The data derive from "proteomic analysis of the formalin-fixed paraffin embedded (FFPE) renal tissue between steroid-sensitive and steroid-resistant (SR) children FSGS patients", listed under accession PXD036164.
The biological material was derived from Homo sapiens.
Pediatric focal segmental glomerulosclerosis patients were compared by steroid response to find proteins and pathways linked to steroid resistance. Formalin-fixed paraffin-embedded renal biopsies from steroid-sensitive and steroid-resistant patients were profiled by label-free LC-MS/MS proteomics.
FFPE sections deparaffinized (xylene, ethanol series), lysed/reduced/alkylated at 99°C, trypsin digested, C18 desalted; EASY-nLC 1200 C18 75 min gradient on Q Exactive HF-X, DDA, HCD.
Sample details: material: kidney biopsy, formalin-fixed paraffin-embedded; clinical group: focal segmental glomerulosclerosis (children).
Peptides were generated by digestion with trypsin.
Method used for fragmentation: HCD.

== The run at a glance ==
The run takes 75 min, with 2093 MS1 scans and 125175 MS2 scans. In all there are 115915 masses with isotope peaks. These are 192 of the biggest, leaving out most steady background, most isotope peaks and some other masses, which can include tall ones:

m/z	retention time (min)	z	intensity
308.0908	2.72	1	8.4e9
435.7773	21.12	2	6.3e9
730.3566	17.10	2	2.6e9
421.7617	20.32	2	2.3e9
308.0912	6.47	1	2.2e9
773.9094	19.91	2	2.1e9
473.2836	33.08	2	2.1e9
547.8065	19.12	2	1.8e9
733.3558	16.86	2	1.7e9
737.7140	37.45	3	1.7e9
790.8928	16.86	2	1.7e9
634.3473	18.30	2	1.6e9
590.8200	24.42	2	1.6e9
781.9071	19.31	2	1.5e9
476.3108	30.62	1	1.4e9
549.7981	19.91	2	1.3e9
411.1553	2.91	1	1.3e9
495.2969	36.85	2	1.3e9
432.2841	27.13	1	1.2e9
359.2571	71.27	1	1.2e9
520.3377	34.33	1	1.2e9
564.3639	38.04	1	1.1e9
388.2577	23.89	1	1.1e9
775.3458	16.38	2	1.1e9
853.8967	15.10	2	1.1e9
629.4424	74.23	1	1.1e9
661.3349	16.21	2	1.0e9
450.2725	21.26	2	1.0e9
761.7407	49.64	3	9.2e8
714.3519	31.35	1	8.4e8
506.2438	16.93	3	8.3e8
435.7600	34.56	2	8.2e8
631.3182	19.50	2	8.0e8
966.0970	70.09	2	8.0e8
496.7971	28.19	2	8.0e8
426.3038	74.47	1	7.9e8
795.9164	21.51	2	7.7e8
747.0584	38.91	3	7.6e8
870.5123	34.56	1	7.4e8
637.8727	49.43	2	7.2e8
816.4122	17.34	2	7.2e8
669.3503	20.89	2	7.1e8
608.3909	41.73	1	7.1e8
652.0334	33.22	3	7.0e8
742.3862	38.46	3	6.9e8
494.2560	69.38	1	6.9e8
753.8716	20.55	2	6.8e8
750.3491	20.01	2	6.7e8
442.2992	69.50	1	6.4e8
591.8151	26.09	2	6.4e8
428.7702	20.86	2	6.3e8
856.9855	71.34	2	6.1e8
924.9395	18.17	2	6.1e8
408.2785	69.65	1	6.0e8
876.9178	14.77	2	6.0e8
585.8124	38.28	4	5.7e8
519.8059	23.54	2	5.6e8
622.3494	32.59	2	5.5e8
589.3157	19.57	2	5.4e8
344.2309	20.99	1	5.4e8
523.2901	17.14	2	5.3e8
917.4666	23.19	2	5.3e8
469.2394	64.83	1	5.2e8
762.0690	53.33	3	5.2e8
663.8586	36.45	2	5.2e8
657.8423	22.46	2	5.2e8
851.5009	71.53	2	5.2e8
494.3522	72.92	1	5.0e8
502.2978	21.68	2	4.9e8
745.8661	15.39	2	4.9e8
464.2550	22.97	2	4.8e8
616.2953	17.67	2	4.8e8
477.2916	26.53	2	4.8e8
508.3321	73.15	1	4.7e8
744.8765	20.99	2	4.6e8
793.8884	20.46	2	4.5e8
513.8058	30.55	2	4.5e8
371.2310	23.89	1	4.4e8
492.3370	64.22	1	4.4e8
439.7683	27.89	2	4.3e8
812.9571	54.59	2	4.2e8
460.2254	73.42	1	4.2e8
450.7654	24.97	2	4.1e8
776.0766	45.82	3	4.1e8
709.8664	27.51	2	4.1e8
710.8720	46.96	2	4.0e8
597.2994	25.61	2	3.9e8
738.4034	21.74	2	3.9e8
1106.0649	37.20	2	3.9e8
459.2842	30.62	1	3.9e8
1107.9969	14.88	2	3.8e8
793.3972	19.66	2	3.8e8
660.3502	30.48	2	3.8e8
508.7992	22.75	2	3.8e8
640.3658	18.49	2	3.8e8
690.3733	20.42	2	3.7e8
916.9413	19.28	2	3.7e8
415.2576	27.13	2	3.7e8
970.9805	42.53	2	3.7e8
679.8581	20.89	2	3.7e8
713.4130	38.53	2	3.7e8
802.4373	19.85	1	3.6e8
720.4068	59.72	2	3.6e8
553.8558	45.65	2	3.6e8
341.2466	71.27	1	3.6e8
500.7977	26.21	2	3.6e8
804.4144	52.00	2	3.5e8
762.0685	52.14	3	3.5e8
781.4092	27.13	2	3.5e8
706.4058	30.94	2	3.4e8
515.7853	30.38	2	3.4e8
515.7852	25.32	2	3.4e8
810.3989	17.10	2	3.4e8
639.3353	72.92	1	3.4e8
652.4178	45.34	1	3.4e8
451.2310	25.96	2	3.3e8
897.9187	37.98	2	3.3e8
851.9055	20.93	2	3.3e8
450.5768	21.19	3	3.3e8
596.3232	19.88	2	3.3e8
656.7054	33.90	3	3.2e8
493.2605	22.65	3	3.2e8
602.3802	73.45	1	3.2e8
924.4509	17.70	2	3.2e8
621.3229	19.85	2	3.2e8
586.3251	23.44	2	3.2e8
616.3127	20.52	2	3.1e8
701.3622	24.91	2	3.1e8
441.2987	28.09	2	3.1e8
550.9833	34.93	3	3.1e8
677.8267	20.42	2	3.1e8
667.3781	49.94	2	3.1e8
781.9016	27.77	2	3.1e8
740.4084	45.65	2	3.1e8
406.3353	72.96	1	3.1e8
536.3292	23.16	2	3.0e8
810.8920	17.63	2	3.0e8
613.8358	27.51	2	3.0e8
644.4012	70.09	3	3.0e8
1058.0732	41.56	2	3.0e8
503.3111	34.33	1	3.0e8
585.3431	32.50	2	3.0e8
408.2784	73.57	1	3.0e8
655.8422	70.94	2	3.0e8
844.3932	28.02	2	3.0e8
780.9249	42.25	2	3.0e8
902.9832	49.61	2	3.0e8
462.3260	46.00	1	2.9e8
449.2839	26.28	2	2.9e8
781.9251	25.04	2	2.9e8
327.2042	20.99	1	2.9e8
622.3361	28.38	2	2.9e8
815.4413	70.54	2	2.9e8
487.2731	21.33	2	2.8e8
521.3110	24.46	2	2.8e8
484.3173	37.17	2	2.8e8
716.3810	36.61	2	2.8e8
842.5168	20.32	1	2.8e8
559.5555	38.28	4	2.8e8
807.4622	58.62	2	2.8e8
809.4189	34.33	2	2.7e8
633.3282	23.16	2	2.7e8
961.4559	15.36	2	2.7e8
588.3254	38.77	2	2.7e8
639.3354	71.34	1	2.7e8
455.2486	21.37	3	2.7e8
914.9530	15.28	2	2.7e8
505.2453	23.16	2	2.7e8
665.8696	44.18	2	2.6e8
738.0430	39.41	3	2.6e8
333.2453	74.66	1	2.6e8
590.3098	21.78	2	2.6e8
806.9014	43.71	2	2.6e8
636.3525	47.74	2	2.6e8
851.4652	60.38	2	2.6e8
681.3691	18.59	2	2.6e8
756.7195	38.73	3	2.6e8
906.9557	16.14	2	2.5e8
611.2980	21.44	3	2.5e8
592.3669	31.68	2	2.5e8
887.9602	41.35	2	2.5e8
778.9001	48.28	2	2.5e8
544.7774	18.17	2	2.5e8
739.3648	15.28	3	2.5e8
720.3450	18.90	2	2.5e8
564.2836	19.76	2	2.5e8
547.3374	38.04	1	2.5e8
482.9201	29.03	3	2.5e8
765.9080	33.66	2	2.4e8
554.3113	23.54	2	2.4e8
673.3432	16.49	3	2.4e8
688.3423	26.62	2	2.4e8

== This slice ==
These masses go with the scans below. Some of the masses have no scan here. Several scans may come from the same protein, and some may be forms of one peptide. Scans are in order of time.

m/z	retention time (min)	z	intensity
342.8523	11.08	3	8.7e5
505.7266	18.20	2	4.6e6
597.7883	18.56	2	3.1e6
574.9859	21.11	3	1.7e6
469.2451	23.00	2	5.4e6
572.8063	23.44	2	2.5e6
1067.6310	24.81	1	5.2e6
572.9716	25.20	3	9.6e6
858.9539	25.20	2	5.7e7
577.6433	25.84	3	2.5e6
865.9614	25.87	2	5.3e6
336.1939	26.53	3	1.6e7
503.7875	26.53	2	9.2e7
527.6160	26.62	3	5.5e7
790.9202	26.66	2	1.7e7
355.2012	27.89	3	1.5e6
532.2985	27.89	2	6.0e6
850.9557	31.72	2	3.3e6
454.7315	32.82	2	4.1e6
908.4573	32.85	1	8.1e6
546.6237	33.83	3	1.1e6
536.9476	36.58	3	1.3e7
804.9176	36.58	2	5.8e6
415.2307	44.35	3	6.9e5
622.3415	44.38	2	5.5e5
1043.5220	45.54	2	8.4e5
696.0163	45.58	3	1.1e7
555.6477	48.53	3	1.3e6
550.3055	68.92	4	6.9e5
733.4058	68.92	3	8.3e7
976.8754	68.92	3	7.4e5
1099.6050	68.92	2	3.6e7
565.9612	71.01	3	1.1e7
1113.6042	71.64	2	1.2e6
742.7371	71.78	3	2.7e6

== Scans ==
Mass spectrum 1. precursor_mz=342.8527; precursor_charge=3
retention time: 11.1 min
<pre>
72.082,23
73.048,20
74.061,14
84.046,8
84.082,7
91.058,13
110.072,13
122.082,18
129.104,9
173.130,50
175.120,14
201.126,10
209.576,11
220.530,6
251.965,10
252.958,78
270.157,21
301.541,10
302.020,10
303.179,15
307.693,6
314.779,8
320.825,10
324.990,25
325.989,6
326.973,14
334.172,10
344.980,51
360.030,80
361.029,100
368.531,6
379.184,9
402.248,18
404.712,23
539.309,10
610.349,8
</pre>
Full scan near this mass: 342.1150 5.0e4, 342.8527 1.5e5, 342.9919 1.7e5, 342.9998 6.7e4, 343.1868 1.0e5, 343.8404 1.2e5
Best hit: TVESAHVQR (prob. 0.99)
Peak identities: imm(V) 72.082 | a1+ 74.061 | imm(E-H2O) 84.046 | imm(H) 110.072 | a2+ 173.130 | y1+ 175.120 | b2+ 201.126 | y4++ 270.157 | y2+ 303.179 | y3+ 402.248 | y7-H2O++ 404.712 | y4+ 539.309 | y5+ 610.349

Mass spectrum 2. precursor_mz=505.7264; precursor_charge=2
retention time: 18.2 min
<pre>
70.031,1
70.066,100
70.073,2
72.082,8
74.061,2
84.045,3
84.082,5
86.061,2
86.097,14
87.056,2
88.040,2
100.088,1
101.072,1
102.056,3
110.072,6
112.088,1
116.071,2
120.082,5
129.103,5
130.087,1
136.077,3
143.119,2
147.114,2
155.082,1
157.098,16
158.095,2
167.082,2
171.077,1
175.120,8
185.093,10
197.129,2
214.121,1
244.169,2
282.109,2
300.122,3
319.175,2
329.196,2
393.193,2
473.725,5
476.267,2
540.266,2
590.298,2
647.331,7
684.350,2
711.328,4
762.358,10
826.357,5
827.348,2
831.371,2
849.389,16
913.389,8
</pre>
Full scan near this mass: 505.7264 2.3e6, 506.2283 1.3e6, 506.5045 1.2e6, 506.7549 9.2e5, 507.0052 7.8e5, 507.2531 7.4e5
Best hit: PSDGNFAM[Oxidation]R (prob. 0.99)
Peak identities: imm(P) 70.066 | imm(N) 87.056 | imm(D) 88.040 | imm(R-NH3) 112.088 | imm(F) 120.082 | a2+ 157.098 | y1-NH3+ 158.095 | b2-H2O+ 167.082 | y1+ 175.120 | b2+ 185.093 | b3-H2O+ 282.109 | b3+ 300.122 | y3-CH4SO+ 329.196 | y3+ 393.193 | precursor-CH4SO++ 473.725 | y4-CH4SO+ 476.267 | y4+ 540.266 | y6-CH4SO+ 647.331 | y6+ 711.328 | y7-CH4SO+ 762.358 | y7+ 826.357 | y8-CH4SO+ 849.389 | y8+ 913.389

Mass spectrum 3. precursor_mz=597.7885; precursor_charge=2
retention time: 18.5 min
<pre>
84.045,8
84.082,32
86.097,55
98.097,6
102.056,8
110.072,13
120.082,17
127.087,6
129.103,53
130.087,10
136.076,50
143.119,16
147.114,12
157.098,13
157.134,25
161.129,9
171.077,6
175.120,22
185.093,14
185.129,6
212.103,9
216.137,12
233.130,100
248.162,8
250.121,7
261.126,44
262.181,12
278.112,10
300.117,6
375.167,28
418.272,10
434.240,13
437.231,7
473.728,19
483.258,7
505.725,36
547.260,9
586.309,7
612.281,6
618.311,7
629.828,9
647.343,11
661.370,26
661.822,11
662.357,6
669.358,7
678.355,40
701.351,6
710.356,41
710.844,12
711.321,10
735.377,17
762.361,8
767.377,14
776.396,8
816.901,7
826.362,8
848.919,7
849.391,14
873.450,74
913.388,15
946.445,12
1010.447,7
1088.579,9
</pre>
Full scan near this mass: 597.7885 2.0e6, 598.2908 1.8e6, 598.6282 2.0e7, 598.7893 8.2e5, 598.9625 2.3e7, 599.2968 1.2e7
Compared with scan 2, this peptide measures about 184.12 Da heavier. Shared peaks include scan 2's y1+, y6+, y7+ and y8+.
Best hit: AIPSDGNFAM[Oxidation]R (prob. 0.99)
Peak identities: imm(L/I) 86.097 | imm(F) 120.082 | a2+ 157.134 | y1+ 175.120 | b2+ 185.129 | y9-CH4SO++ 473.728 | y9++ 505.725 | y6+ 711.321 | y7-CH4SO+ 762.361 | y7+ 826.362 | y8-CH4SO+ 849.391 | y8+ 913.388 | y9-CH4SO+ 946.445 | y9+ 1010.447

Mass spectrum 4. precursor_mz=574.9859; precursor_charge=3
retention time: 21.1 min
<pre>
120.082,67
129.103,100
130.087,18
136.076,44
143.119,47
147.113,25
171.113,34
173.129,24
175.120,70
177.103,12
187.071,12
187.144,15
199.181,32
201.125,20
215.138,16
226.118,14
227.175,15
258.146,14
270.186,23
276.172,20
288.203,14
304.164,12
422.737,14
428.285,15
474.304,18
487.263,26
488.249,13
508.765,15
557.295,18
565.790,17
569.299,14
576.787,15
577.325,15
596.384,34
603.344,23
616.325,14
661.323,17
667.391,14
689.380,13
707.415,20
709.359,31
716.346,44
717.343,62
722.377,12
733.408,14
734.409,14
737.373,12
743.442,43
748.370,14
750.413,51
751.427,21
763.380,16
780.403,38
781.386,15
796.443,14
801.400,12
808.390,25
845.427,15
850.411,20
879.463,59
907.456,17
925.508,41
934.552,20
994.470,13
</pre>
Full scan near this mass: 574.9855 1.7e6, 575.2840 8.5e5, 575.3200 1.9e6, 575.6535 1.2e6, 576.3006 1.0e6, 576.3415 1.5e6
Best hit: K[Methyl]HVQLSHEFESLVR (prob. 0.85) / anything else (prob. 0.15)
Peak identities: imm(F) 120.082 | y1+ 175.120 | b7++ 422.737 | y4+ 474.304 | b8++ 487.263 | y8++ 508.765 | precursor-NH3+++ 569.299 | y5+ 603.344 | b10-H2O++ 616.325 | b6+ 707.415 | y12++ 722.377 | y6+ 750.413 | y7+ 879.463

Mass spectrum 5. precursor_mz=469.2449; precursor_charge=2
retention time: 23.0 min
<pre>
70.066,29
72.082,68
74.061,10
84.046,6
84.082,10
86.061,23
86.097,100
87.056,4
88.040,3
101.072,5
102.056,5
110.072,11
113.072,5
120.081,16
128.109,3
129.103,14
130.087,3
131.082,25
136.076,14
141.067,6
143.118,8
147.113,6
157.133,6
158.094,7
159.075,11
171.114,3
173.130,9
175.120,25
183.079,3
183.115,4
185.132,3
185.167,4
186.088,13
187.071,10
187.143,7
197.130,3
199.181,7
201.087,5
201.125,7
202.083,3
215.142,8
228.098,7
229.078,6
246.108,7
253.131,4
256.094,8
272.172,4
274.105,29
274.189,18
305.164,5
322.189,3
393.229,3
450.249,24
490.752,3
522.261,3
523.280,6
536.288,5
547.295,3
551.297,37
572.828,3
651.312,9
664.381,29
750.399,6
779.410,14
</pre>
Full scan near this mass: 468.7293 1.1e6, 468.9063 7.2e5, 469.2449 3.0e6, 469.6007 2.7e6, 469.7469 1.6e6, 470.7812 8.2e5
Best hit: [Carbamidomethyl]-TDLTGAFR (prob. 0.85) / anything else (prob. 0.15)
Peak identities: imm(T) 74.061 | imm(L/I) 86.097 | imm(D) 88.040 | imm(F) 120.081 | a1+ 131.082 | y1-NH3+ 158.094 | b1+ 159.075 | y1+ 175.120 | internal LT-CO 187.143 | internal LT-H2O 197.130 | internal LT 215.142 | a2+ 246.108 | b2-H2O+ 256.094 | b2+ 274.105 | y2-NH3+ 305.164 | y2+ 322.189 | y3+ 393.229 | y4+ 450.249 | y5+ 551.297 | y6+ 664.381 | y7+ 779.410

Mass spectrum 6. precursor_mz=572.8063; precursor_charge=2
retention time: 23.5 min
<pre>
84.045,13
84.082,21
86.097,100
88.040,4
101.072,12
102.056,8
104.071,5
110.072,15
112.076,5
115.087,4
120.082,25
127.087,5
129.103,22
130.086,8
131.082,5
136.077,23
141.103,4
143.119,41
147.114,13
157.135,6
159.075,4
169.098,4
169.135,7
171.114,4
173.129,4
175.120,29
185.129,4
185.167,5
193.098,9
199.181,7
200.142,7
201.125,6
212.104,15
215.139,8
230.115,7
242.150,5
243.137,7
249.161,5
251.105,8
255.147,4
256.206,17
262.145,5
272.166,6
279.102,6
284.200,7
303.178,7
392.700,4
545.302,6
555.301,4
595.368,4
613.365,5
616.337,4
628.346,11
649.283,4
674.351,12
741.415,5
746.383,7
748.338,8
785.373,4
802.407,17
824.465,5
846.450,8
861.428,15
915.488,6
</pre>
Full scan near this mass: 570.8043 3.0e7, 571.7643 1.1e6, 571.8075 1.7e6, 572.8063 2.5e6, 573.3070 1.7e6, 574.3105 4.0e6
Best hit: ASALQEALE[Carbamidomethyl]R (prob. 0.65) / ASALQE[Carbamidomethyl]ALER (prob. 0.05) / anything else (prob. 0.30)
Too few site-determining ions to place the modification firmly.
Peak identities for the first candidate: imm(E-H2O) 84.045 | imm(L/I) 86.097 | imm(Q) 101.072 | imm(E) 102.056 | a2+ 131.082 | b2+ 159.075 | y1+ 175.120 | b3-H2O+ 212.104 | b3+ 230.115 | y6-H2O++ 392.700 | y4+ 545.302 | y5+ 674.351 | y6-NH3+ 785.373 | y6+ 802.407 | y7+ 915.488

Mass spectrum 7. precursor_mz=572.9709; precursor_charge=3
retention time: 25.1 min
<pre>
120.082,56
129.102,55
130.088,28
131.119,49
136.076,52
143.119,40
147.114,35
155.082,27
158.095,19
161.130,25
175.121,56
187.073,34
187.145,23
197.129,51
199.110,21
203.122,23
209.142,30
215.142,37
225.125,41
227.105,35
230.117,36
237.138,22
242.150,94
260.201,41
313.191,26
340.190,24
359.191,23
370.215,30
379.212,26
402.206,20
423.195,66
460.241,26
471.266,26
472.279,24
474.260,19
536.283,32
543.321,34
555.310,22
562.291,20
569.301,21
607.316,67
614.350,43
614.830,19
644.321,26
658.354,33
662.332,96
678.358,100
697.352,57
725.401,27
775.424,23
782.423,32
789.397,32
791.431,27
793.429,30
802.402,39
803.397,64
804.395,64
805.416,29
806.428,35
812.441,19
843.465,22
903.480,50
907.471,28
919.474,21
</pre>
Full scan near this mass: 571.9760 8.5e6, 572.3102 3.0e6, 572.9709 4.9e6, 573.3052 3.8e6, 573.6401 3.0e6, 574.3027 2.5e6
Best hit: LQAASPELTQAAIM[Oxidation]EK (prob. 0.99)
Peak identities: y1-H2O+ 129.102 | y1-NH3+ 130.088 | y1+ 147.114 | b2-NH3+ 225.125 | internal AAS 230.117 | b2+ 242.150 | b3+ 313.191 | internal PEL 340.190 | y3+ 423.195 | b5+ 471.266 | y4-CH4SO+ 472.279 | y4+ 536.283 | y5-CH4SO+ 543.321 | internal PELTQ 569.301 | y5+ 607.316 | y11-H2O++ 614.830 | y6+ 678.358 | b7+ 697.352 | y7-NH3+ 789.397 | b8-NH3+ 793.429 | y15++ 802.402 | y7+ 806.428 | y8-CH4SO+ 843.465 | y8+ 907.471

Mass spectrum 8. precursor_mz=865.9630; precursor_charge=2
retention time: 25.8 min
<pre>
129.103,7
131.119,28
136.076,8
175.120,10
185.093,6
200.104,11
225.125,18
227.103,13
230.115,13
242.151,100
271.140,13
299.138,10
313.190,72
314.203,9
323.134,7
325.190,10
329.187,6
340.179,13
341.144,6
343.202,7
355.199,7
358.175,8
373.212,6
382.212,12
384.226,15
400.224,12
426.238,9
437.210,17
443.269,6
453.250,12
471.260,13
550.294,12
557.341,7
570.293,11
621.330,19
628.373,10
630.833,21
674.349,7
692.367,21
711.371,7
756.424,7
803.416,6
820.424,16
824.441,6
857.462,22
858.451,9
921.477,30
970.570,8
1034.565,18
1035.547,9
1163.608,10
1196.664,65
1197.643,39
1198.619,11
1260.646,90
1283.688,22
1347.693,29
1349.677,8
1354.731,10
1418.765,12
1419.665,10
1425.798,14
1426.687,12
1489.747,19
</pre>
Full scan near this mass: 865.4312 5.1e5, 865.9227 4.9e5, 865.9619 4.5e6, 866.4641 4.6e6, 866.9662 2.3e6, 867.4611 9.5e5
Against scan 7, this peptide measures about 14.02 Da heavier. Recurring here: scan 7's b2+, b3+ and b5+. Moved by the same mass: that scan's y3+ to 437.210, y4+ to 550.294, y5+ to 621.330, y6+ to 692.367, y8+ to 921.477.
Best hit: LQAASPELTQAAIM[Oxidation]E[Methyl]K (prob. 0.85) / anything else (prob. 0.15)
Peak identities: y1-H2O+ 129.103 | internal SP 185.093 | internal QA 200.104 | b2-NH3+ 225.125 | internal PE 227.103 | internal TQ 230.115 | b2+ 242.151 | internal QAA 271.140 | b3+ 313.190 | internal LTQ-H2O 325.190 | internal LTQ 343.202 | internal QAAS 358.175 | y3-CH4SO+ 373.212 | b4+ 384.226 | y3+ 437.210 | b5-H2O+ 453.250 | b5+ 471.260 | y4+ 550.294 | y5+ 621.330 | y6-CH4SO+ 628.373 | y11++ 630.833 | y12++ 674.349 | y6+ 692.367 | y7+ 820.424 | y8+ 921.477 | y9+ 1034.565 | y10+ 1163.608 | y11-CH4SO+ 1196.664 | y11+ 1260.646 | y12-CH4SO+ 1283.688 | y12+ 1347.693 | y13-CH4SO+ 1354.731 | y14+ 1489.747

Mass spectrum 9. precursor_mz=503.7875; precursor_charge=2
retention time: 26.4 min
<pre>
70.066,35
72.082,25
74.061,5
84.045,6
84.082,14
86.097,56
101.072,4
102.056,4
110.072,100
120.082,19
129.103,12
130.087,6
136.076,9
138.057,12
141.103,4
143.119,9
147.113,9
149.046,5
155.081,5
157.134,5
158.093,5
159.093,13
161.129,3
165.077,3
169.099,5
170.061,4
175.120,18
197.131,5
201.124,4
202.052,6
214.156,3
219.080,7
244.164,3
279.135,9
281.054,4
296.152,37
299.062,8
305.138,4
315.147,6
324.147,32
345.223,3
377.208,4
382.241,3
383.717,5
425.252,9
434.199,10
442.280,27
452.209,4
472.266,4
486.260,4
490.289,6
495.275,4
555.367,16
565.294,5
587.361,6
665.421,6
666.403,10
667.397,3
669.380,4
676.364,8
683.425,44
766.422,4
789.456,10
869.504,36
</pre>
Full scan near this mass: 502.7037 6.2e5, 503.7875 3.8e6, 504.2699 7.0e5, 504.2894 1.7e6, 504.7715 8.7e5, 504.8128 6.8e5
Best hit: HWQIPLGR (prob. 0.99)
Peak identities: imm(P) 70.066 | imm(Q-NH3) 84.045 | imm(L/I) 86.097 | imm(Q) 101.072 | imm(H) 110.072 | y1-NH3+ 158.093 | imm(W) 159.093 | y1+ 175.120 | a2+ 296.152 | internal WQ 315.147 | b2+ 324.147 | y3+ 345.223 | y4-NH3+ 425.252 | b3-H2O+ 434.199 | y4+ 442.280 | b3+ 452.209 | precursor-NH3++ 495.275 | y5+ 555.367 | b4+ 565.294 | y6-NH3+ 666.403 | y6+ 683.425 | y7+ 869.504

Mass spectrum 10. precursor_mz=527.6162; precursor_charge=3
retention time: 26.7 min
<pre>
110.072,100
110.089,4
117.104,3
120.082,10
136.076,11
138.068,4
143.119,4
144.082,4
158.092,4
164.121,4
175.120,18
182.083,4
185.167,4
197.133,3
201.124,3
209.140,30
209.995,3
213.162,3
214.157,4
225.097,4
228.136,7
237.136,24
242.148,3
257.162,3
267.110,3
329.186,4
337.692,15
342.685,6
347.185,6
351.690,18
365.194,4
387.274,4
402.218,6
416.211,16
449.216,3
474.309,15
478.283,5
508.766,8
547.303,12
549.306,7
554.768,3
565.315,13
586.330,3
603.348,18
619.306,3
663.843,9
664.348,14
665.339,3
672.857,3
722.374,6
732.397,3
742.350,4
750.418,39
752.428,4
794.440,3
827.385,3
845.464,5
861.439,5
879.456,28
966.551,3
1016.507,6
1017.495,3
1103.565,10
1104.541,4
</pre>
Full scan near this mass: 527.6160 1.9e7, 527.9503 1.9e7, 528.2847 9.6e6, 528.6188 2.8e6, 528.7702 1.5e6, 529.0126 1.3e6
Against scan 4, this peptide measures about 142.11 Da lighter. The peaks in common include scan 4's y1+, y4+, y5+, y6+, y7+, y8++ and y12++. Shifted by that mass, divided by the ion's charge: that scan's b6+ to 565.315 (b5+ here), b7++ to 351.690 (b6++ here), b8++ to 416.211 (b7++ here).
Best hit: HVQLSHEFESLVR (prob. 0.99)
Peak identities: imm(H) 110.072 | imm(F) 120.082 | y1-NH3+ 158.092 | y1+ 175.120 | internal LV-CO 185.167 | internal LS 201.124 | a2+ 209.140 | internal LV 213.162 | internal VQ 228.136 | b2+ 237.136 | y2-NH3+ 257.162 | internal HE 267.110 | internal QLS 329.186 | b6-H2O++ 342.685 | b3-H2O+ 347.185 | b6++ 351.690 | b3+ 365.194 | y3+ 387.274 | b7++ 416.211 | y4+ 474.309 | b4+ 478.283 | y8++ 508.766 | b5-H2O+ 547.303 | b5+ 565.315 | y5-NH3+ 586.330 | y5+ 603.348 | y11-H2O++ 663.843 | y11-NH3++ 664.348 | y11++ 672.857 | y12++ 722.374 | y6-H2O+ 732.397 | y6+ 750.418 | y7-H2O+ 861.439 | y7+ 879.456 | y8+ 1016.507 | y9+ 1103.565

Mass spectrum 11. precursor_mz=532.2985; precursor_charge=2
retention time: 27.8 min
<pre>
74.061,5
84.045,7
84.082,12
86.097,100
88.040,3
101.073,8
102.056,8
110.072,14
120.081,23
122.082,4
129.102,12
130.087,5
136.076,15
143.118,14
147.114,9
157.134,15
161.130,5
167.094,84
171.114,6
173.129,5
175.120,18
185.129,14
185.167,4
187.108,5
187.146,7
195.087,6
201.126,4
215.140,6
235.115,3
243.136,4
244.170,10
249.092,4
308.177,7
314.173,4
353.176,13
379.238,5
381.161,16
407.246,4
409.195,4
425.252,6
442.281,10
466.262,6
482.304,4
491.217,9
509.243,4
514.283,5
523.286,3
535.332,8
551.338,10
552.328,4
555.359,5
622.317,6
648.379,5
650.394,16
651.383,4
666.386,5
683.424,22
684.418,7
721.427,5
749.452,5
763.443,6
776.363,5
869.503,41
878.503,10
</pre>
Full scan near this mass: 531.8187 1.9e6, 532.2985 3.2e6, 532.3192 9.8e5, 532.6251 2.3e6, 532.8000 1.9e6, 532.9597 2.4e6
Relative to scan 9, this peptide measures about 57.02 Da heavier. Recurring here: that scan's y1+, y4+, y5+, y6+ and y7+. Shifted by that mass: that scan's b2+ to 381.161, b4+ to 622.317.
Best hit: H[Carbamidomethyl]WQIPLGR (prob. 0.70) / [Carbamidomethyl]-HWQIPLGR (prob. 0.20)
Too few site-determining ions to place the modification firmly.
Peak identities for the first candidate: imm(Q-NH3) 84.045 | imm(L/I) 86.097 | imm(Q) 101.073 | imm(H) 110.072 | internal LG-CO 143.118 | a1+ 167.094 | internal LG 171.114 | y1+ 175.120 | a2+ 353.176 | b2+ 381.161 | y4-NH3+ 425.252 | y4+ 442.281 | b3-H2O+ 491.217 | precursor-H2O++ 523.286 | y5+ 555.359 | b4+ 622.317 | y6-NH3+ 666.386 | y6+ 683.424 | y7+ 869.503

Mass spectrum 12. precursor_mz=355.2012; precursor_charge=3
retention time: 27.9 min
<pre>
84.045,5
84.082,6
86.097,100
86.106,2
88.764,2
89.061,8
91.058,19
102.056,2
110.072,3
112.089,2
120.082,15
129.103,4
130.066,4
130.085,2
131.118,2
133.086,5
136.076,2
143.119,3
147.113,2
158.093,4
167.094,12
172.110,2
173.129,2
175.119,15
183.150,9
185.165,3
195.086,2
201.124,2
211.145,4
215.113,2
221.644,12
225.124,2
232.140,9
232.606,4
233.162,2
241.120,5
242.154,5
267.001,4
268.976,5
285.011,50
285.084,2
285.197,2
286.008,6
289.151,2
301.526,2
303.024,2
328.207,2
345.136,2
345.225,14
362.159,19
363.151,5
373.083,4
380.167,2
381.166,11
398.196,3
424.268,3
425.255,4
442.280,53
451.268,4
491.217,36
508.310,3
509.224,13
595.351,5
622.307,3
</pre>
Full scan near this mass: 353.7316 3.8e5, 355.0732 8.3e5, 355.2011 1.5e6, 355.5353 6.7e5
Against scan 9, this peptide measures about 57.02 Da heavier. The peaks in common include scan 9's y1+, y3+ and y4+. Moved by the same mass: scan 9's b2+ to 381.166, b3+ to 509.224, b4+ to 622.307.
Best hit: [Carbamidomethyl]-HWQIPLGR (prob. 0.70) / H[Carbamidomethyl]WQIPLGR (prob. 0.20)
Too few site-determining ions to place the modification firmly.
Peak identities for the first candidate: imm(Q-NH3) 84.045 | imm(L/I) 86.097 | imm(H) 110.072 | y1-NH3+ 158.093 | a1+ 167.094 | y1+ 175.119 | internal IP-CO 183.150 | b1+ 195.086 | internal IP 211.145 | y2-NH3+ 215.113 | y4++ 221.644 | y2+ 232.140 | y3+ 345.225 | b2-H2O+ 363.151 | b2+ 381.166 | y4-H2O+ 424.268 | y4-NH3+ 425.255 | y4+ 442.280 | b3-H2O+ 491.217 | b3+ 509.224 | b4+ 622.307

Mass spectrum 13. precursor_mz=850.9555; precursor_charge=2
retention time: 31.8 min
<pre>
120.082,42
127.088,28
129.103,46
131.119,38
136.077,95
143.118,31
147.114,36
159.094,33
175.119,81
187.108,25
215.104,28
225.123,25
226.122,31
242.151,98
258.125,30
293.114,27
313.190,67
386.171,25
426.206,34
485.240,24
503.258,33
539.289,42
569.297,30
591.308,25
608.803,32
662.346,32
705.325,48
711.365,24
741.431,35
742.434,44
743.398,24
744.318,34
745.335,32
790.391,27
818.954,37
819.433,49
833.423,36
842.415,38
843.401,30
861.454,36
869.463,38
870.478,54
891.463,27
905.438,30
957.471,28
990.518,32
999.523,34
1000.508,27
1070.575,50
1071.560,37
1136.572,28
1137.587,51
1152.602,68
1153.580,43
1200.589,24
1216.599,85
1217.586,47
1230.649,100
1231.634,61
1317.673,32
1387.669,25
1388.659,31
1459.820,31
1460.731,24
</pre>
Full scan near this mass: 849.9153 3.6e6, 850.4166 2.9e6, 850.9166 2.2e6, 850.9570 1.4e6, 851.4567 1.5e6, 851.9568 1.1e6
Relative to scan 7, this peptide measures about 15.99 Da lighter. Shared peaks include that scan's b2+, b3+ and y1+. Moved by the same mass: that scan's y5+ to 591.308, y8+ to 891.463.
Best hit: LQAASPELTQAAIMEK (prob. 0.99)
Peak identities: y1-H2O+ 129.103 | y1+ 147.114 | b2-NH3+ 225.123 | b2+ 242.151 | b3+ 313.190 | y4-NH3+ 503.258 | y5+ 591.308 | y6+ 662.346 | y8+ 891.463 | y11+ 1230.649 | y12+ 1317.673

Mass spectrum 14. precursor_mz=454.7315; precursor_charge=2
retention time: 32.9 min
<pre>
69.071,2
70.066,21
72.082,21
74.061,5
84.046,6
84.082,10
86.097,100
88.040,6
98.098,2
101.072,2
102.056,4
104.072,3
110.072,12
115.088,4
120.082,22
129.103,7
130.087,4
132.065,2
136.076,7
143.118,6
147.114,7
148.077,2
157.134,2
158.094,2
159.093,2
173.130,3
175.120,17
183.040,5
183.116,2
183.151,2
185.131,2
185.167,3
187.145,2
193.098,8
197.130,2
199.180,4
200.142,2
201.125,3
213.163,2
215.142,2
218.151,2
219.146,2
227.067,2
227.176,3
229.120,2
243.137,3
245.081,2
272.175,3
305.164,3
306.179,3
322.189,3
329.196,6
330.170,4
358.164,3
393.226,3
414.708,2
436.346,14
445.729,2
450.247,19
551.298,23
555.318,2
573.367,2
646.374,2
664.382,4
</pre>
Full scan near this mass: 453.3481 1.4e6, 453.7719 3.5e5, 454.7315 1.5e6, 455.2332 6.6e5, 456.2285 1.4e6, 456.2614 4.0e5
Against scan 5, the neutral mass is about 29.03 Da lighter. Shared peaks include scan 5's y1+, y2+, y3+, y4+, y5+ and y6+. Moved by the same mass: that scan's b2+ to 245.081.
Best hit: [Formyl]-TDLTGAFR (prob. 0.85) / anything else (prob. 0.15)
Peak identities: imm(T) 74.061 | imm(L/I) 86.097 | imm(D) 88.040 | a1+ 102.056 | imm(F) 120.082 | y1-NH3+ 158.094 | y1+ 175.120 | internal LT-CO 187.145 | internal LT-H2O 197.130 | internal DL-CO 201.125 | internal LT 215.142 | b2-H2O+ 227.067 | internal DL 229.120 | b2+ 245.081 | y2-NH3+ 305.164 | y2+ 322.189 | a3+ 330.170 | b3+ 358.164 | y3+ 393.226 | precursor-H2O++ 445.729 | y4+ 450.247 | y5+ 551.298 | y6-H2O+ 646.374 | y6+ 664.382

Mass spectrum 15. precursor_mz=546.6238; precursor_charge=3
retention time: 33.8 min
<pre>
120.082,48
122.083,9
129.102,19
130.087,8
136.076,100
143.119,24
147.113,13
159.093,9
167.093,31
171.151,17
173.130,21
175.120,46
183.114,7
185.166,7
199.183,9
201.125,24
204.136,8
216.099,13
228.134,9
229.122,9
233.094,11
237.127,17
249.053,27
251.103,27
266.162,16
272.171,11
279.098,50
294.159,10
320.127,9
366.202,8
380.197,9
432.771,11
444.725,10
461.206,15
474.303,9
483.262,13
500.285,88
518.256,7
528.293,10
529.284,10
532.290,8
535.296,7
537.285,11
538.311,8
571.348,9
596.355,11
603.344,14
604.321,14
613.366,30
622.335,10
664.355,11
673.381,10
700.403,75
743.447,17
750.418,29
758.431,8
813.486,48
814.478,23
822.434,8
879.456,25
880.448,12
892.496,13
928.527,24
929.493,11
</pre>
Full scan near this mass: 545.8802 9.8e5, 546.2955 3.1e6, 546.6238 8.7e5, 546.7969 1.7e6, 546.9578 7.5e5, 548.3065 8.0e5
Relative to scan 10, this peptide measures about 57.02 Da heavier. The peaks in common include scan 10's y1+, y4+, y5+, y6+ and y7+. Shifted by that mass, divided by the ion's charge: scan 10's b2+ to 294.159, b4+ to 535.296, b5+ to 622.335, b6++ to 380.197, b7++ to 444.725.
Best hit: H[Carbamidomethyl]VQLSHEFESLVR (prob. 0.60) / [Carbamidomethyl]-HVQLSHEFESLVR (prob. 0.10) / anything else (prob. 0.30)
Too few site-determining ions to place the modification firmly.
Peak identities for the first candidate: imm(F) 120.082 | a1+ 167.093 | y1+ 175.120 | a2+ 266.162 | b2+ 294.159 | b6++ 380.197 | b7++ 444.725 | y4+ 474.303 | b8++ 518.256 | b4+ 535.296 | y5+ 603.344 | b5-H2O+ 604.321 | b5+ 622.335 | y6+ 750.418 | y7+ 879.456

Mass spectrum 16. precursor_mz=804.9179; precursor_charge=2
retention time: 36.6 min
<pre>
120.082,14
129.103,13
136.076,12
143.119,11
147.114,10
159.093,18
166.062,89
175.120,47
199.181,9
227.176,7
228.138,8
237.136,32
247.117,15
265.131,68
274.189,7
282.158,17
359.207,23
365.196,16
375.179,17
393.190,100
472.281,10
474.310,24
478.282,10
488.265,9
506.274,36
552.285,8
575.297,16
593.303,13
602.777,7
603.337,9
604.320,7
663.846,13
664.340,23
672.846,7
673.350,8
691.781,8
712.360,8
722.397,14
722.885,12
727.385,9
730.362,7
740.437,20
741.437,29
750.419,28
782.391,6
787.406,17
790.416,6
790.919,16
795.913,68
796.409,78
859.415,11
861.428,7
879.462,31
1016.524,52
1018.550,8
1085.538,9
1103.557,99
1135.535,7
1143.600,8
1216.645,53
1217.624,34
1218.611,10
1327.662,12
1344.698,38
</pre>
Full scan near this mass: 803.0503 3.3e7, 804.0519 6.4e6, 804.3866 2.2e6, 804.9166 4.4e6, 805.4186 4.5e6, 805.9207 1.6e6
Compared with scan 10, the neutral mass is about 27.99 Da heavier. Shared peaks include scan 10's y1+, y4+, y6+, y7+, y8+, y9+ and y11++. Shifted by that mass: scan 10's b2+ to 265.131, b3+ to 393.190, b4+ to 506.274, b5+ to 593.303.
Best hit: [Formyl]-HVQLSHEFESLVR (prob. 0.90)
Peak identities: imm(F) 120.082 | b1+ 166.062 | y1+ 175.120 | internal VQ 228.138 | a2+ 237.136 | b2-H2O+ 247.117 | b2+ 265.131 | y2+ 274.189 | a3+ 365.196 | b3-H2O+ 375.179 | b3+ 393.190 | y4+ 474.310 | a4+ 478.282 | b4-H2O+ 488.265 | b4+ 506.274 | y9++ 552.285 | b5-H2O+ 575.297 | b5+ 593.303 | b10-H2O++ 602.777 | y11-H2O++ 663.846 | y11-NH3++ 664.340 | y11++ 672.846 | y11++ iso1 673.350 | b6-H2O+ 712.360 | y12++ 722.397 | b6+ 730.362 | y6+ 750.419 | precursor-H2O++ 795.913 | precursor-NH3++ 796.409 | b7+ 859.415 | y7+ 879.462 | y8+ 1016.524 | y9-H2O+ 1085.538 | y9+ 1103.557 | b9+ 1135.535 | y10+ 1216.645 | y11-NH3+ 1327.662 | y11+ 1344.698

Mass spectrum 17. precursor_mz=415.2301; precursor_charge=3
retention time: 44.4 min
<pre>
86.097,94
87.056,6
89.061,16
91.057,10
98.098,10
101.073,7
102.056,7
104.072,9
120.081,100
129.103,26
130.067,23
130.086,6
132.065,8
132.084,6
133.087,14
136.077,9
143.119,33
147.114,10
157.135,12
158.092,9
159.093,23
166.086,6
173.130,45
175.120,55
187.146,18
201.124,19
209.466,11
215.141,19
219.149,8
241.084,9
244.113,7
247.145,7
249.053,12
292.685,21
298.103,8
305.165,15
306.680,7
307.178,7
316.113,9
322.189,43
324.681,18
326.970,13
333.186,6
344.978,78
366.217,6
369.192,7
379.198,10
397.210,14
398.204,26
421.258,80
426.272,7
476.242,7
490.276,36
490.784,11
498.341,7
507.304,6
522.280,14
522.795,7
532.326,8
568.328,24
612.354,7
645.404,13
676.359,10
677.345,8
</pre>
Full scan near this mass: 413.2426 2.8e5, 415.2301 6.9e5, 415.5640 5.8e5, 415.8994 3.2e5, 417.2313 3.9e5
Best hit: SLK[Methyl]M[Oxidation]WFVFR (prob. 0.90)
Peak identities: imm(L/I) 86.097 | imm(F) 120.081 | y1-NH3+ 158.092 | imm(W) 159.093 | a2+ 173.130 | y1+ 175.120 | b2+ 201.124 | internal FV-CO 219.149 | internal FV 247.145 | y2-NH3+ 305.165 | y2+ 322.189 | y5-NH3++ 369.192 | y3+ 421.258 | b4-CH4SO+ 426.272 | b4+ 490.276 | y7++ 522.280 | y4+ 568.328 | b5-CH4SO+ 612.354 | b5+ 676.359

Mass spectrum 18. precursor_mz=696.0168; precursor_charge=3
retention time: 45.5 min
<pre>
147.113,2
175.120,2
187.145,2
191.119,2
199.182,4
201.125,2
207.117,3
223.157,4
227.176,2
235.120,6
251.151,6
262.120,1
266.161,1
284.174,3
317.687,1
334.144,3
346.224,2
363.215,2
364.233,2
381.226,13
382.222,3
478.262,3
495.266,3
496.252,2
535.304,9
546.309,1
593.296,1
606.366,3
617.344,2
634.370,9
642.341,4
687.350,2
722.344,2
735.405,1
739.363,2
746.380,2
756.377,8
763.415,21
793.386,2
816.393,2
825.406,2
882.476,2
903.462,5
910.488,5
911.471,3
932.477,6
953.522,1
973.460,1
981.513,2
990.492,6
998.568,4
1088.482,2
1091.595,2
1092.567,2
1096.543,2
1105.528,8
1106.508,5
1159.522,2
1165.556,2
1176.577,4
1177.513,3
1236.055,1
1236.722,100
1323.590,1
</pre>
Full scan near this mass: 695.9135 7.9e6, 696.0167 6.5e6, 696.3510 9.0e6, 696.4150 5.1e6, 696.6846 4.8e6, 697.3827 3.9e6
Best hit: HLLNGVEFADSFNFNPHK (prob. 0.99)
Peak identities: y1+ 147.113 | y3++ 191.119 | internal LL-CO 199.182 | a2+ 223.157 | internal LL 227.176 | internal PH 235.120 | b2+ 251.151 | internal FN 262.120 | y2-H2O+ 266.161 | y2+ 284.174 | b6++ 317.687 | internal FAD 334.144 | b3-H2O+ 346.224 | y3-H2O+ 363.215 | b3+ 364.233 | y3+ 381.226 | y4+ 495.266 | b5+ 535.304 | b6-NH3+ 617.344 | b6+ 634.370 | y5+ 642.341 | y6-NH3+ 739.363 | b7-NH3+ 746.380 | y6+ 756.377 | b7+ 763.415 | y7+ 903.462 | b8+ 910.488 | a9+ 953.522 | y8-NH3+ 973.460 | b9+ 981.513 | y8+ 990.492 | y9-NH3+ 1088.482 | b10+ 1096.543 | y9+ 1105.528 | y10-NH3+ 1159.522 | b11-H2O+ 1165.556 | y11+ 1323.590

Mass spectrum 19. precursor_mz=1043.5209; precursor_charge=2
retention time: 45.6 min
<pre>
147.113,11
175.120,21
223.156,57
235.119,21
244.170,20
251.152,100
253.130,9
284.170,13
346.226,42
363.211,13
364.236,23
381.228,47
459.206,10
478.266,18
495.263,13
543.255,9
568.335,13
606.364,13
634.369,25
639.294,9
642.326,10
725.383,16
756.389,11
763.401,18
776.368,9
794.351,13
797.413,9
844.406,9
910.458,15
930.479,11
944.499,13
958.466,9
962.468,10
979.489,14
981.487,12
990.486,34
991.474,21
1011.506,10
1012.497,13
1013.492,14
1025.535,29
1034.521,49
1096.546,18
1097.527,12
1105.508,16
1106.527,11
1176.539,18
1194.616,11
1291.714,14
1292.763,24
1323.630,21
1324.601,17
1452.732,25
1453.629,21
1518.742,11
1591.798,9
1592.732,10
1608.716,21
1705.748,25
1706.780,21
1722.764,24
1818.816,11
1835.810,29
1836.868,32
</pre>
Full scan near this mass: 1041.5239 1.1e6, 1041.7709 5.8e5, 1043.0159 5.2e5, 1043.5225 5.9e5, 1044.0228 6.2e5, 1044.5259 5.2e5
Same neutral mass as scan 18, in a different charge state and at about the same time. The peaks in common include that scan's y1+, y2+, y3+, y4+, y5+, y6+, y8+ and y9+.
Best hit: HLLNGVEFADSFNFNPHK (prob. 0.99)
Peak identities: y1+ 147.113 | a2+ 223.156 | internal PH 235.119 | b2+ 251.152 | y2+ 284.170 | b3-H2O+ 346.226 | b3+ 364.236 | y3+ 381.228 | y4+ 495.263 | b6+ 634.369 | y5+ 642.326 | y6+ 756.389 | b7+ 763.401 | y13++ 776.368 | b15-H2O++ 844.406 | y8+ 990.486 | precursor-H2O++ 1034.521 | b10+ 1096.546 | y9+ 1105.508 | y10+ 1176.539 | y11+ 1323.630 | y14+ 1608.716 | y15-NH3+ 1705.748 | y15+ 1722.764 | y16-NH3+ 1818.816

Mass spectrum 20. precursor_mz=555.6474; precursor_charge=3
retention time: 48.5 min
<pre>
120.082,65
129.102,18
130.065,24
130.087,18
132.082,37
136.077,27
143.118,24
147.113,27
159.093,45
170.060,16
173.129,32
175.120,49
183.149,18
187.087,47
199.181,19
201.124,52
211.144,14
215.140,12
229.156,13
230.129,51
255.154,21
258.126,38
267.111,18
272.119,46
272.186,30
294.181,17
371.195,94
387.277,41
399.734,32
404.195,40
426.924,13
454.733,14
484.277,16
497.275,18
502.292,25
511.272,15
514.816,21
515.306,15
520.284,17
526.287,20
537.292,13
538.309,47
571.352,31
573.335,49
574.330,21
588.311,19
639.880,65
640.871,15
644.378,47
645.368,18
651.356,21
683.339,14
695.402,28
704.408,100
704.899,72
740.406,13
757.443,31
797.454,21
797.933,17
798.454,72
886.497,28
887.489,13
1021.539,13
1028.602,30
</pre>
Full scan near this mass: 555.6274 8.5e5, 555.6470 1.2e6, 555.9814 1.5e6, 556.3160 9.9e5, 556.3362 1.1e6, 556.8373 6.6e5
Best hit: AWEHIK[Methyl]ELAADVLR (prob. 0.90)
Peak identities: imm(W) 159.093 | y1+ 175.120 | a2+ 230.129 | b2+ 258.126 | internal LAAD 371.195 | y3+ 387.277 | y11+++ 426.924 | b7++ 454.733 | y4+ 502.292 | b8++ 511.272 | y9++ 514.816 | y10++ 571.352 | y5+ 573.335 | y11++ 639.880 | y6+ 644.378 | y12-H2O++ 695.402 | y12++ 704.408 | y7+ 757.443 | y13++ 797.454 | y8+ 886.497 | b8+ 1021.539 | y9+ 1028.602

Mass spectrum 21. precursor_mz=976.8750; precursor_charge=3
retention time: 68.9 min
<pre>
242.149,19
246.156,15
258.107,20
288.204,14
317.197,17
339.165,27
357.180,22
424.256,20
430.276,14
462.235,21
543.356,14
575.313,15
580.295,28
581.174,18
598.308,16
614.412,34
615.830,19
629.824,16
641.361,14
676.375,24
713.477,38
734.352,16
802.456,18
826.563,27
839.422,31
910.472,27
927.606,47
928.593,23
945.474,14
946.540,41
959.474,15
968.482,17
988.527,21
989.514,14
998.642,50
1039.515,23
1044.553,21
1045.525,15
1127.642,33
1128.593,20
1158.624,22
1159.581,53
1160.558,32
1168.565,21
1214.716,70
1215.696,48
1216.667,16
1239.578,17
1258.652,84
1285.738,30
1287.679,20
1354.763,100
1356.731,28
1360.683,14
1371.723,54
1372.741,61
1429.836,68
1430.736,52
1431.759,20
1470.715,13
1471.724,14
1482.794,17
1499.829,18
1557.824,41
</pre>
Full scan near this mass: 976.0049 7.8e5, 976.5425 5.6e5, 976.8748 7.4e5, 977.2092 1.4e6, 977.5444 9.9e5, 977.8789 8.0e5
Best hit: AFLNEK[Dimethyl]AGEGGGVIQGSASEATLVALLAAR (prob. 0.80) / anything else (prob. 0.20)
Peak identities: y2+ 246.156 | y3+ 317.197 | internal LNE 357.180 | y4+ 430.276 | y5+ 543.356 | b12++ 580.295 | y6+ 614.412 | b13++ 629.824 | y7+ 713.477 | b7+ 802.456 | y8+ 826.563 | y9+ 927.606 | b9+ 988.527 | y10+ 998.642 | b10+ 1045.525 | b12+ 1159.581 | y12+ 1214.716 | b13+ 1258.652 | y13+ 1285.738 | y14-H2O+ 1354.763 | b14+ 1371.723 | y15+ 1429.836 | b15-NH3+ 1482.794

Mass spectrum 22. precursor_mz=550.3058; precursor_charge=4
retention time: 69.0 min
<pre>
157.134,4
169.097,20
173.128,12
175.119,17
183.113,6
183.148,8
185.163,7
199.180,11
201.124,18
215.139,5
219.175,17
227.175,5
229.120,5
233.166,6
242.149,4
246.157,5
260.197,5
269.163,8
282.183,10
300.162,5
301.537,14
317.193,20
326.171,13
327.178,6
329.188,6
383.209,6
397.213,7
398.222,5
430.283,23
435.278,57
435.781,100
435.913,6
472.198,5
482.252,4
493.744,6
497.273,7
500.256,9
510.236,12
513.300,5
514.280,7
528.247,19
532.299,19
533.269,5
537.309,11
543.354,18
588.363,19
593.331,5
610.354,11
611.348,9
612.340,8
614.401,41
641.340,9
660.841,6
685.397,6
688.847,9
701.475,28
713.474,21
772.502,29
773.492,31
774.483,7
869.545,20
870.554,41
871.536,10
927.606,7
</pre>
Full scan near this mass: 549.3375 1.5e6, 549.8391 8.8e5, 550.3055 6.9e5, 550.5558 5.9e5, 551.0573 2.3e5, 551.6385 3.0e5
Best hit: AGEGGGVIQGSASEATLVALLAAR (prob. 0.90)
Peak identities: y1+ 175.119 | y2+ 246.157 | y3-NH3+ 300.162 | y3+ 317.193 | y4+ 430.283 | b7-H2O+ 510.236 | b7+ 528.247 | y5+ 543.354 | y6+ 614.401 | b8+ 641.340 | y7+ 713.474 | y9+ 927.606

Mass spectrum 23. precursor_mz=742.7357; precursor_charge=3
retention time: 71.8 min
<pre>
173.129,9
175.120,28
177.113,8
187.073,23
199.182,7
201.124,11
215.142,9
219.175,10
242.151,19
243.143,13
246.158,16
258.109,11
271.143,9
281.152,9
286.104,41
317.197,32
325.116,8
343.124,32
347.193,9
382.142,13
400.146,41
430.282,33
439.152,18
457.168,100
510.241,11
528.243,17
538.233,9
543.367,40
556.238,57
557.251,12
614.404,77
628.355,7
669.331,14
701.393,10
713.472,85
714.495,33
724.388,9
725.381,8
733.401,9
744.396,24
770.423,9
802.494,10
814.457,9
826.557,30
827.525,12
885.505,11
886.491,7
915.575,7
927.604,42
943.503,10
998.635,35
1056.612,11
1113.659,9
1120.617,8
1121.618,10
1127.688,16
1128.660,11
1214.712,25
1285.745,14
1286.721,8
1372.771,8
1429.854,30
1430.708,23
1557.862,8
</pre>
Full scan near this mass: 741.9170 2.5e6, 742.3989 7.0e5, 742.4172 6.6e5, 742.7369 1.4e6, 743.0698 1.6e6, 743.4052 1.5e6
Compared with scan 22, this peptide measures about 27.99 Da heavier. The peaks in common include scan 22's y1+, y2+, y3+, y4+, y5+, y6+, y7+ and y9+. Shifted by that mass: that scan's b7+ to 556.238, b8+ to 669.331.
Best hit: [Formyl]-AGEGGGVIQGSASEATLVALLAAR (prob. 0.90)
Peak identities: y1+ 175.120 | internal GE 187.073 | internal TL 215.142 | internal IQ 242.151 | y2+ 246.158 | a3+ 258.109 | internal GGGV 271.143 | b3+ 286.104 | y3+ 317.197 | b4-H2O+ 325.116 | b4+ 343.124 | b5-H2O+ 382.142 | b5+ 400.146 | y4+ 430.282 | b6-H2O+ 439.152 | b6+ 457.168 | a7+ 528.243 | b7-H2O+ 538.233 | y5+ 543.367 | b7+ 556.238 | y6+ 614.404 | b8+ 669.331 | y7+ 713.472 | y16-H2O++ 770.423 | y8+ 826.557 | y18++ 885.505 | y9+ 927.604 | y10+ 998.635 | y11+ 1127.688 | y12+ 1214.712 | y13+ 1285.745 | y14+ 1372.771 | y16+ 1557.862

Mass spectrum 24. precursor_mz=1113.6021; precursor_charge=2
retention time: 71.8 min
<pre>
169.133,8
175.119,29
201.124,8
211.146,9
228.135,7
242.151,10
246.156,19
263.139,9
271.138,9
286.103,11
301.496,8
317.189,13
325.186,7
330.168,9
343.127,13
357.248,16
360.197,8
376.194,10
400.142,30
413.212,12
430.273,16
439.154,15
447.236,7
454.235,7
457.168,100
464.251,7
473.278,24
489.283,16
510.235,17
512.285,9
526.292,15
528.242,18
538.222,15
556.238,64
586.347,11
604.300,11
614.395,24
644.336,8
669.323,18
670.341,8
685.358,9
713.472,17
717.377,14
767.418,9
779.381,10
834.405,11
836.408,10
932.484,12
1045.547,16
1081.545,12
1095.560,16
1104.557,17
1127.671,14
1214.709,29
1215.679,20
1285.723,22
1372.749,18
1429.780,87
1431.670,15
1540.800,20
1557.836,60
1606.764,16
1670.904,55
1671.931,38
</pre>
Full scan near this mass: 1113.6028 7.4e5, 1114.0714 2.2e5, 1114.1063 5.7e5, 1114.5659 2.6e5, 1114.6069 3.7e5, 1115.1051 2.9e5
Same neutral mass as scan 23, in a different charge state and at about the same time. Recurring here: scan 23's y3+, y4+, y6+, y7+, y11+, y12+, y13+ and y16+.
Best hit: [Formyl]-AGEGGGVIQGSASEATLVALLAAR (prob. 0.90)
Peak identities: y1+ 175.119 | internal IQ 242.151 | y2+ 246.156 | internal GGGV 271.138 | b3+ 286.103 | y3+ 317.189 | b4+ 343.127 | b5+ 400.142 | y4+ 430.273 | b6-H2O+ 439.154 | b6+ 457.168 | a7+ 528.242 | b7-H2O+ 538.222 | b7+ 556.238 | y6+ 614.395 | b8+ 669.323 | y7+ 713.472 | b9-H2O+ 779.381 | y11+ 1127.671 | y12+ 1214.709 | y13+ 1285.723 | y15+ 1429.780 | y16+ 1557.836

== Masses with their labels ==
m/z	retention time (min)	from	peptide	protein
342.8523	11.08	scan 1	TVESAHVQR	DDC
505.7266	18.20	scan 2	PSDGNFAM[Oxidation]R	DDC
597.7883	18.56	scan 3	AIPSDGNFAM[Oxidation]R	DDC
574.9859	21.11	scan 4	K[Methyl]HVQLSHEFESLVR	DDC
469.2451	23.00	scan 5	[Carbamidomethyl]-TDLTGAFR	DDC
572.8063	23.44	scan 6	ASALQEALE[Carbamidomethyl]R (uncertain)	DDC, if the peptide is right
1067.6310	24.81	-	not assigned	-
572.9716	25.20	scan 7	LQAASPELTQAAIM[Oxidation]EK	DDC
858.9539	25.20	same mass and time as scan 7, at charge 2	LQAASPELTQAAIM[Oxidation]EK	DDC
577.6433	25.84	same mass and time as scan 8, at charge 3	LQAASPELTQAAIM[Oxidation]E[Methyl]K	DDC
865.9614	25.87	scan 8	LQAASPELTQAAIM[Oxidation]E[Methyl]K	DDC
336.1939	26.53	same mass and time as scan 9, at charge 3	HWQIPLGR	DDC
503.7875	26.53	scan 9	HWQIPLGR	DDC
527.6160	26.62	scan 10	HVQLSHEFESLVR	DDC
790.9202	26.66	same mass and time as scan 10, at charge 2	HVQLSHEFESLVR	DDC
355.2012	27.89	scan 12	[Carbamidomethyl]-HWQIPLGR (site uncertain)	DDC
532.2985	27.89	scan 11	H[Carbamidomethyl]WQIPLGR (site uncertain)	DDC
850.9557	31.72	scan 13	LQAASPELTQAAIMEK	DDC
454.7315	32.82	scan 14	[Formyl]-TDLTGAFR	DDC
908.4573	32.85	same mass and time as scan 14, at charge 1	[Formyl]-TDLTGAFR	DDC
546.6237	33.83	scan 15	H[Carbamidomethyl]VQLSHEFESLVR (uncertain)	DDC, if the peptide is right
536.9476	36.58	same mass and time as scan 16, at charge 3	[Formyl]-HVQLSHEFESLVR	DDC
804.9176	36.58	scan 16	[Formyl]-HVQLSHEFESLVR	DDC
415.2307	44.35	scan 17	SLK[Methyl]M[Oxidation]WFVFR	DDC
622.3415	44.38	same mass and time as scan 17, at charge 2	SLK[Methyl]M[Oxidation]WFVFR	DDC
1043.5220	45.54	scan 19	HLLNGVEFADSFNFNPHK	DDC
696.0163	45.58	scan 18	HLLNGVEFADSFNFNPHK	DDC
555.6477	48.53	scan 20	AWEHIK[Methyl]ELAADVLR	DDC
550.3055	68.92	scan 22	AGEGGGVIQGSASEATLVALLAAR	DDC
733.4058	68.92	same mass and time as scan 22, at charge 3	AGEGGGVIQGSASEATLVALLAAR	DDC
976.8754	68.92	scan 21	AFLNEK[Dimethyl]AGEGGGVIQGSASEATLVALLAAR (uncertain)	DDC, if the peptide is right
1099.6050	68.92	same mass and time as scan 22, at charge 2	AGEGGGVIQGSASEATLVALLAAR	DDC
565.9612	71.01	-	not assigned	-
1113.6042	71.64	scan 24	[Formyl]-AGEGGGVIQGSASEATLVALLAAR	DDC
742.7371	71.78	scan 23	[Formyl]-AGEGGGVIQGSASEATLVALLAAR	DDC

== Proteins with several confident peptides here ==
- Scans 1, 2, 3, 4, 5, 7, 8, 9, 10, 11, 12, 13, 14, 16, 17, 18, 19, 20, 22, 23 and 24: 12 peptides of Aromatic-L-amino-acid decarboxylase (DDC, P20711). These scans cover residues 137-160, 167-182, 208-218, 286-303, 320-327, 348-355, 359-367, 380-393 and 454-476 of its 480 residues. Scans 6, 15 and 21 may belong here too.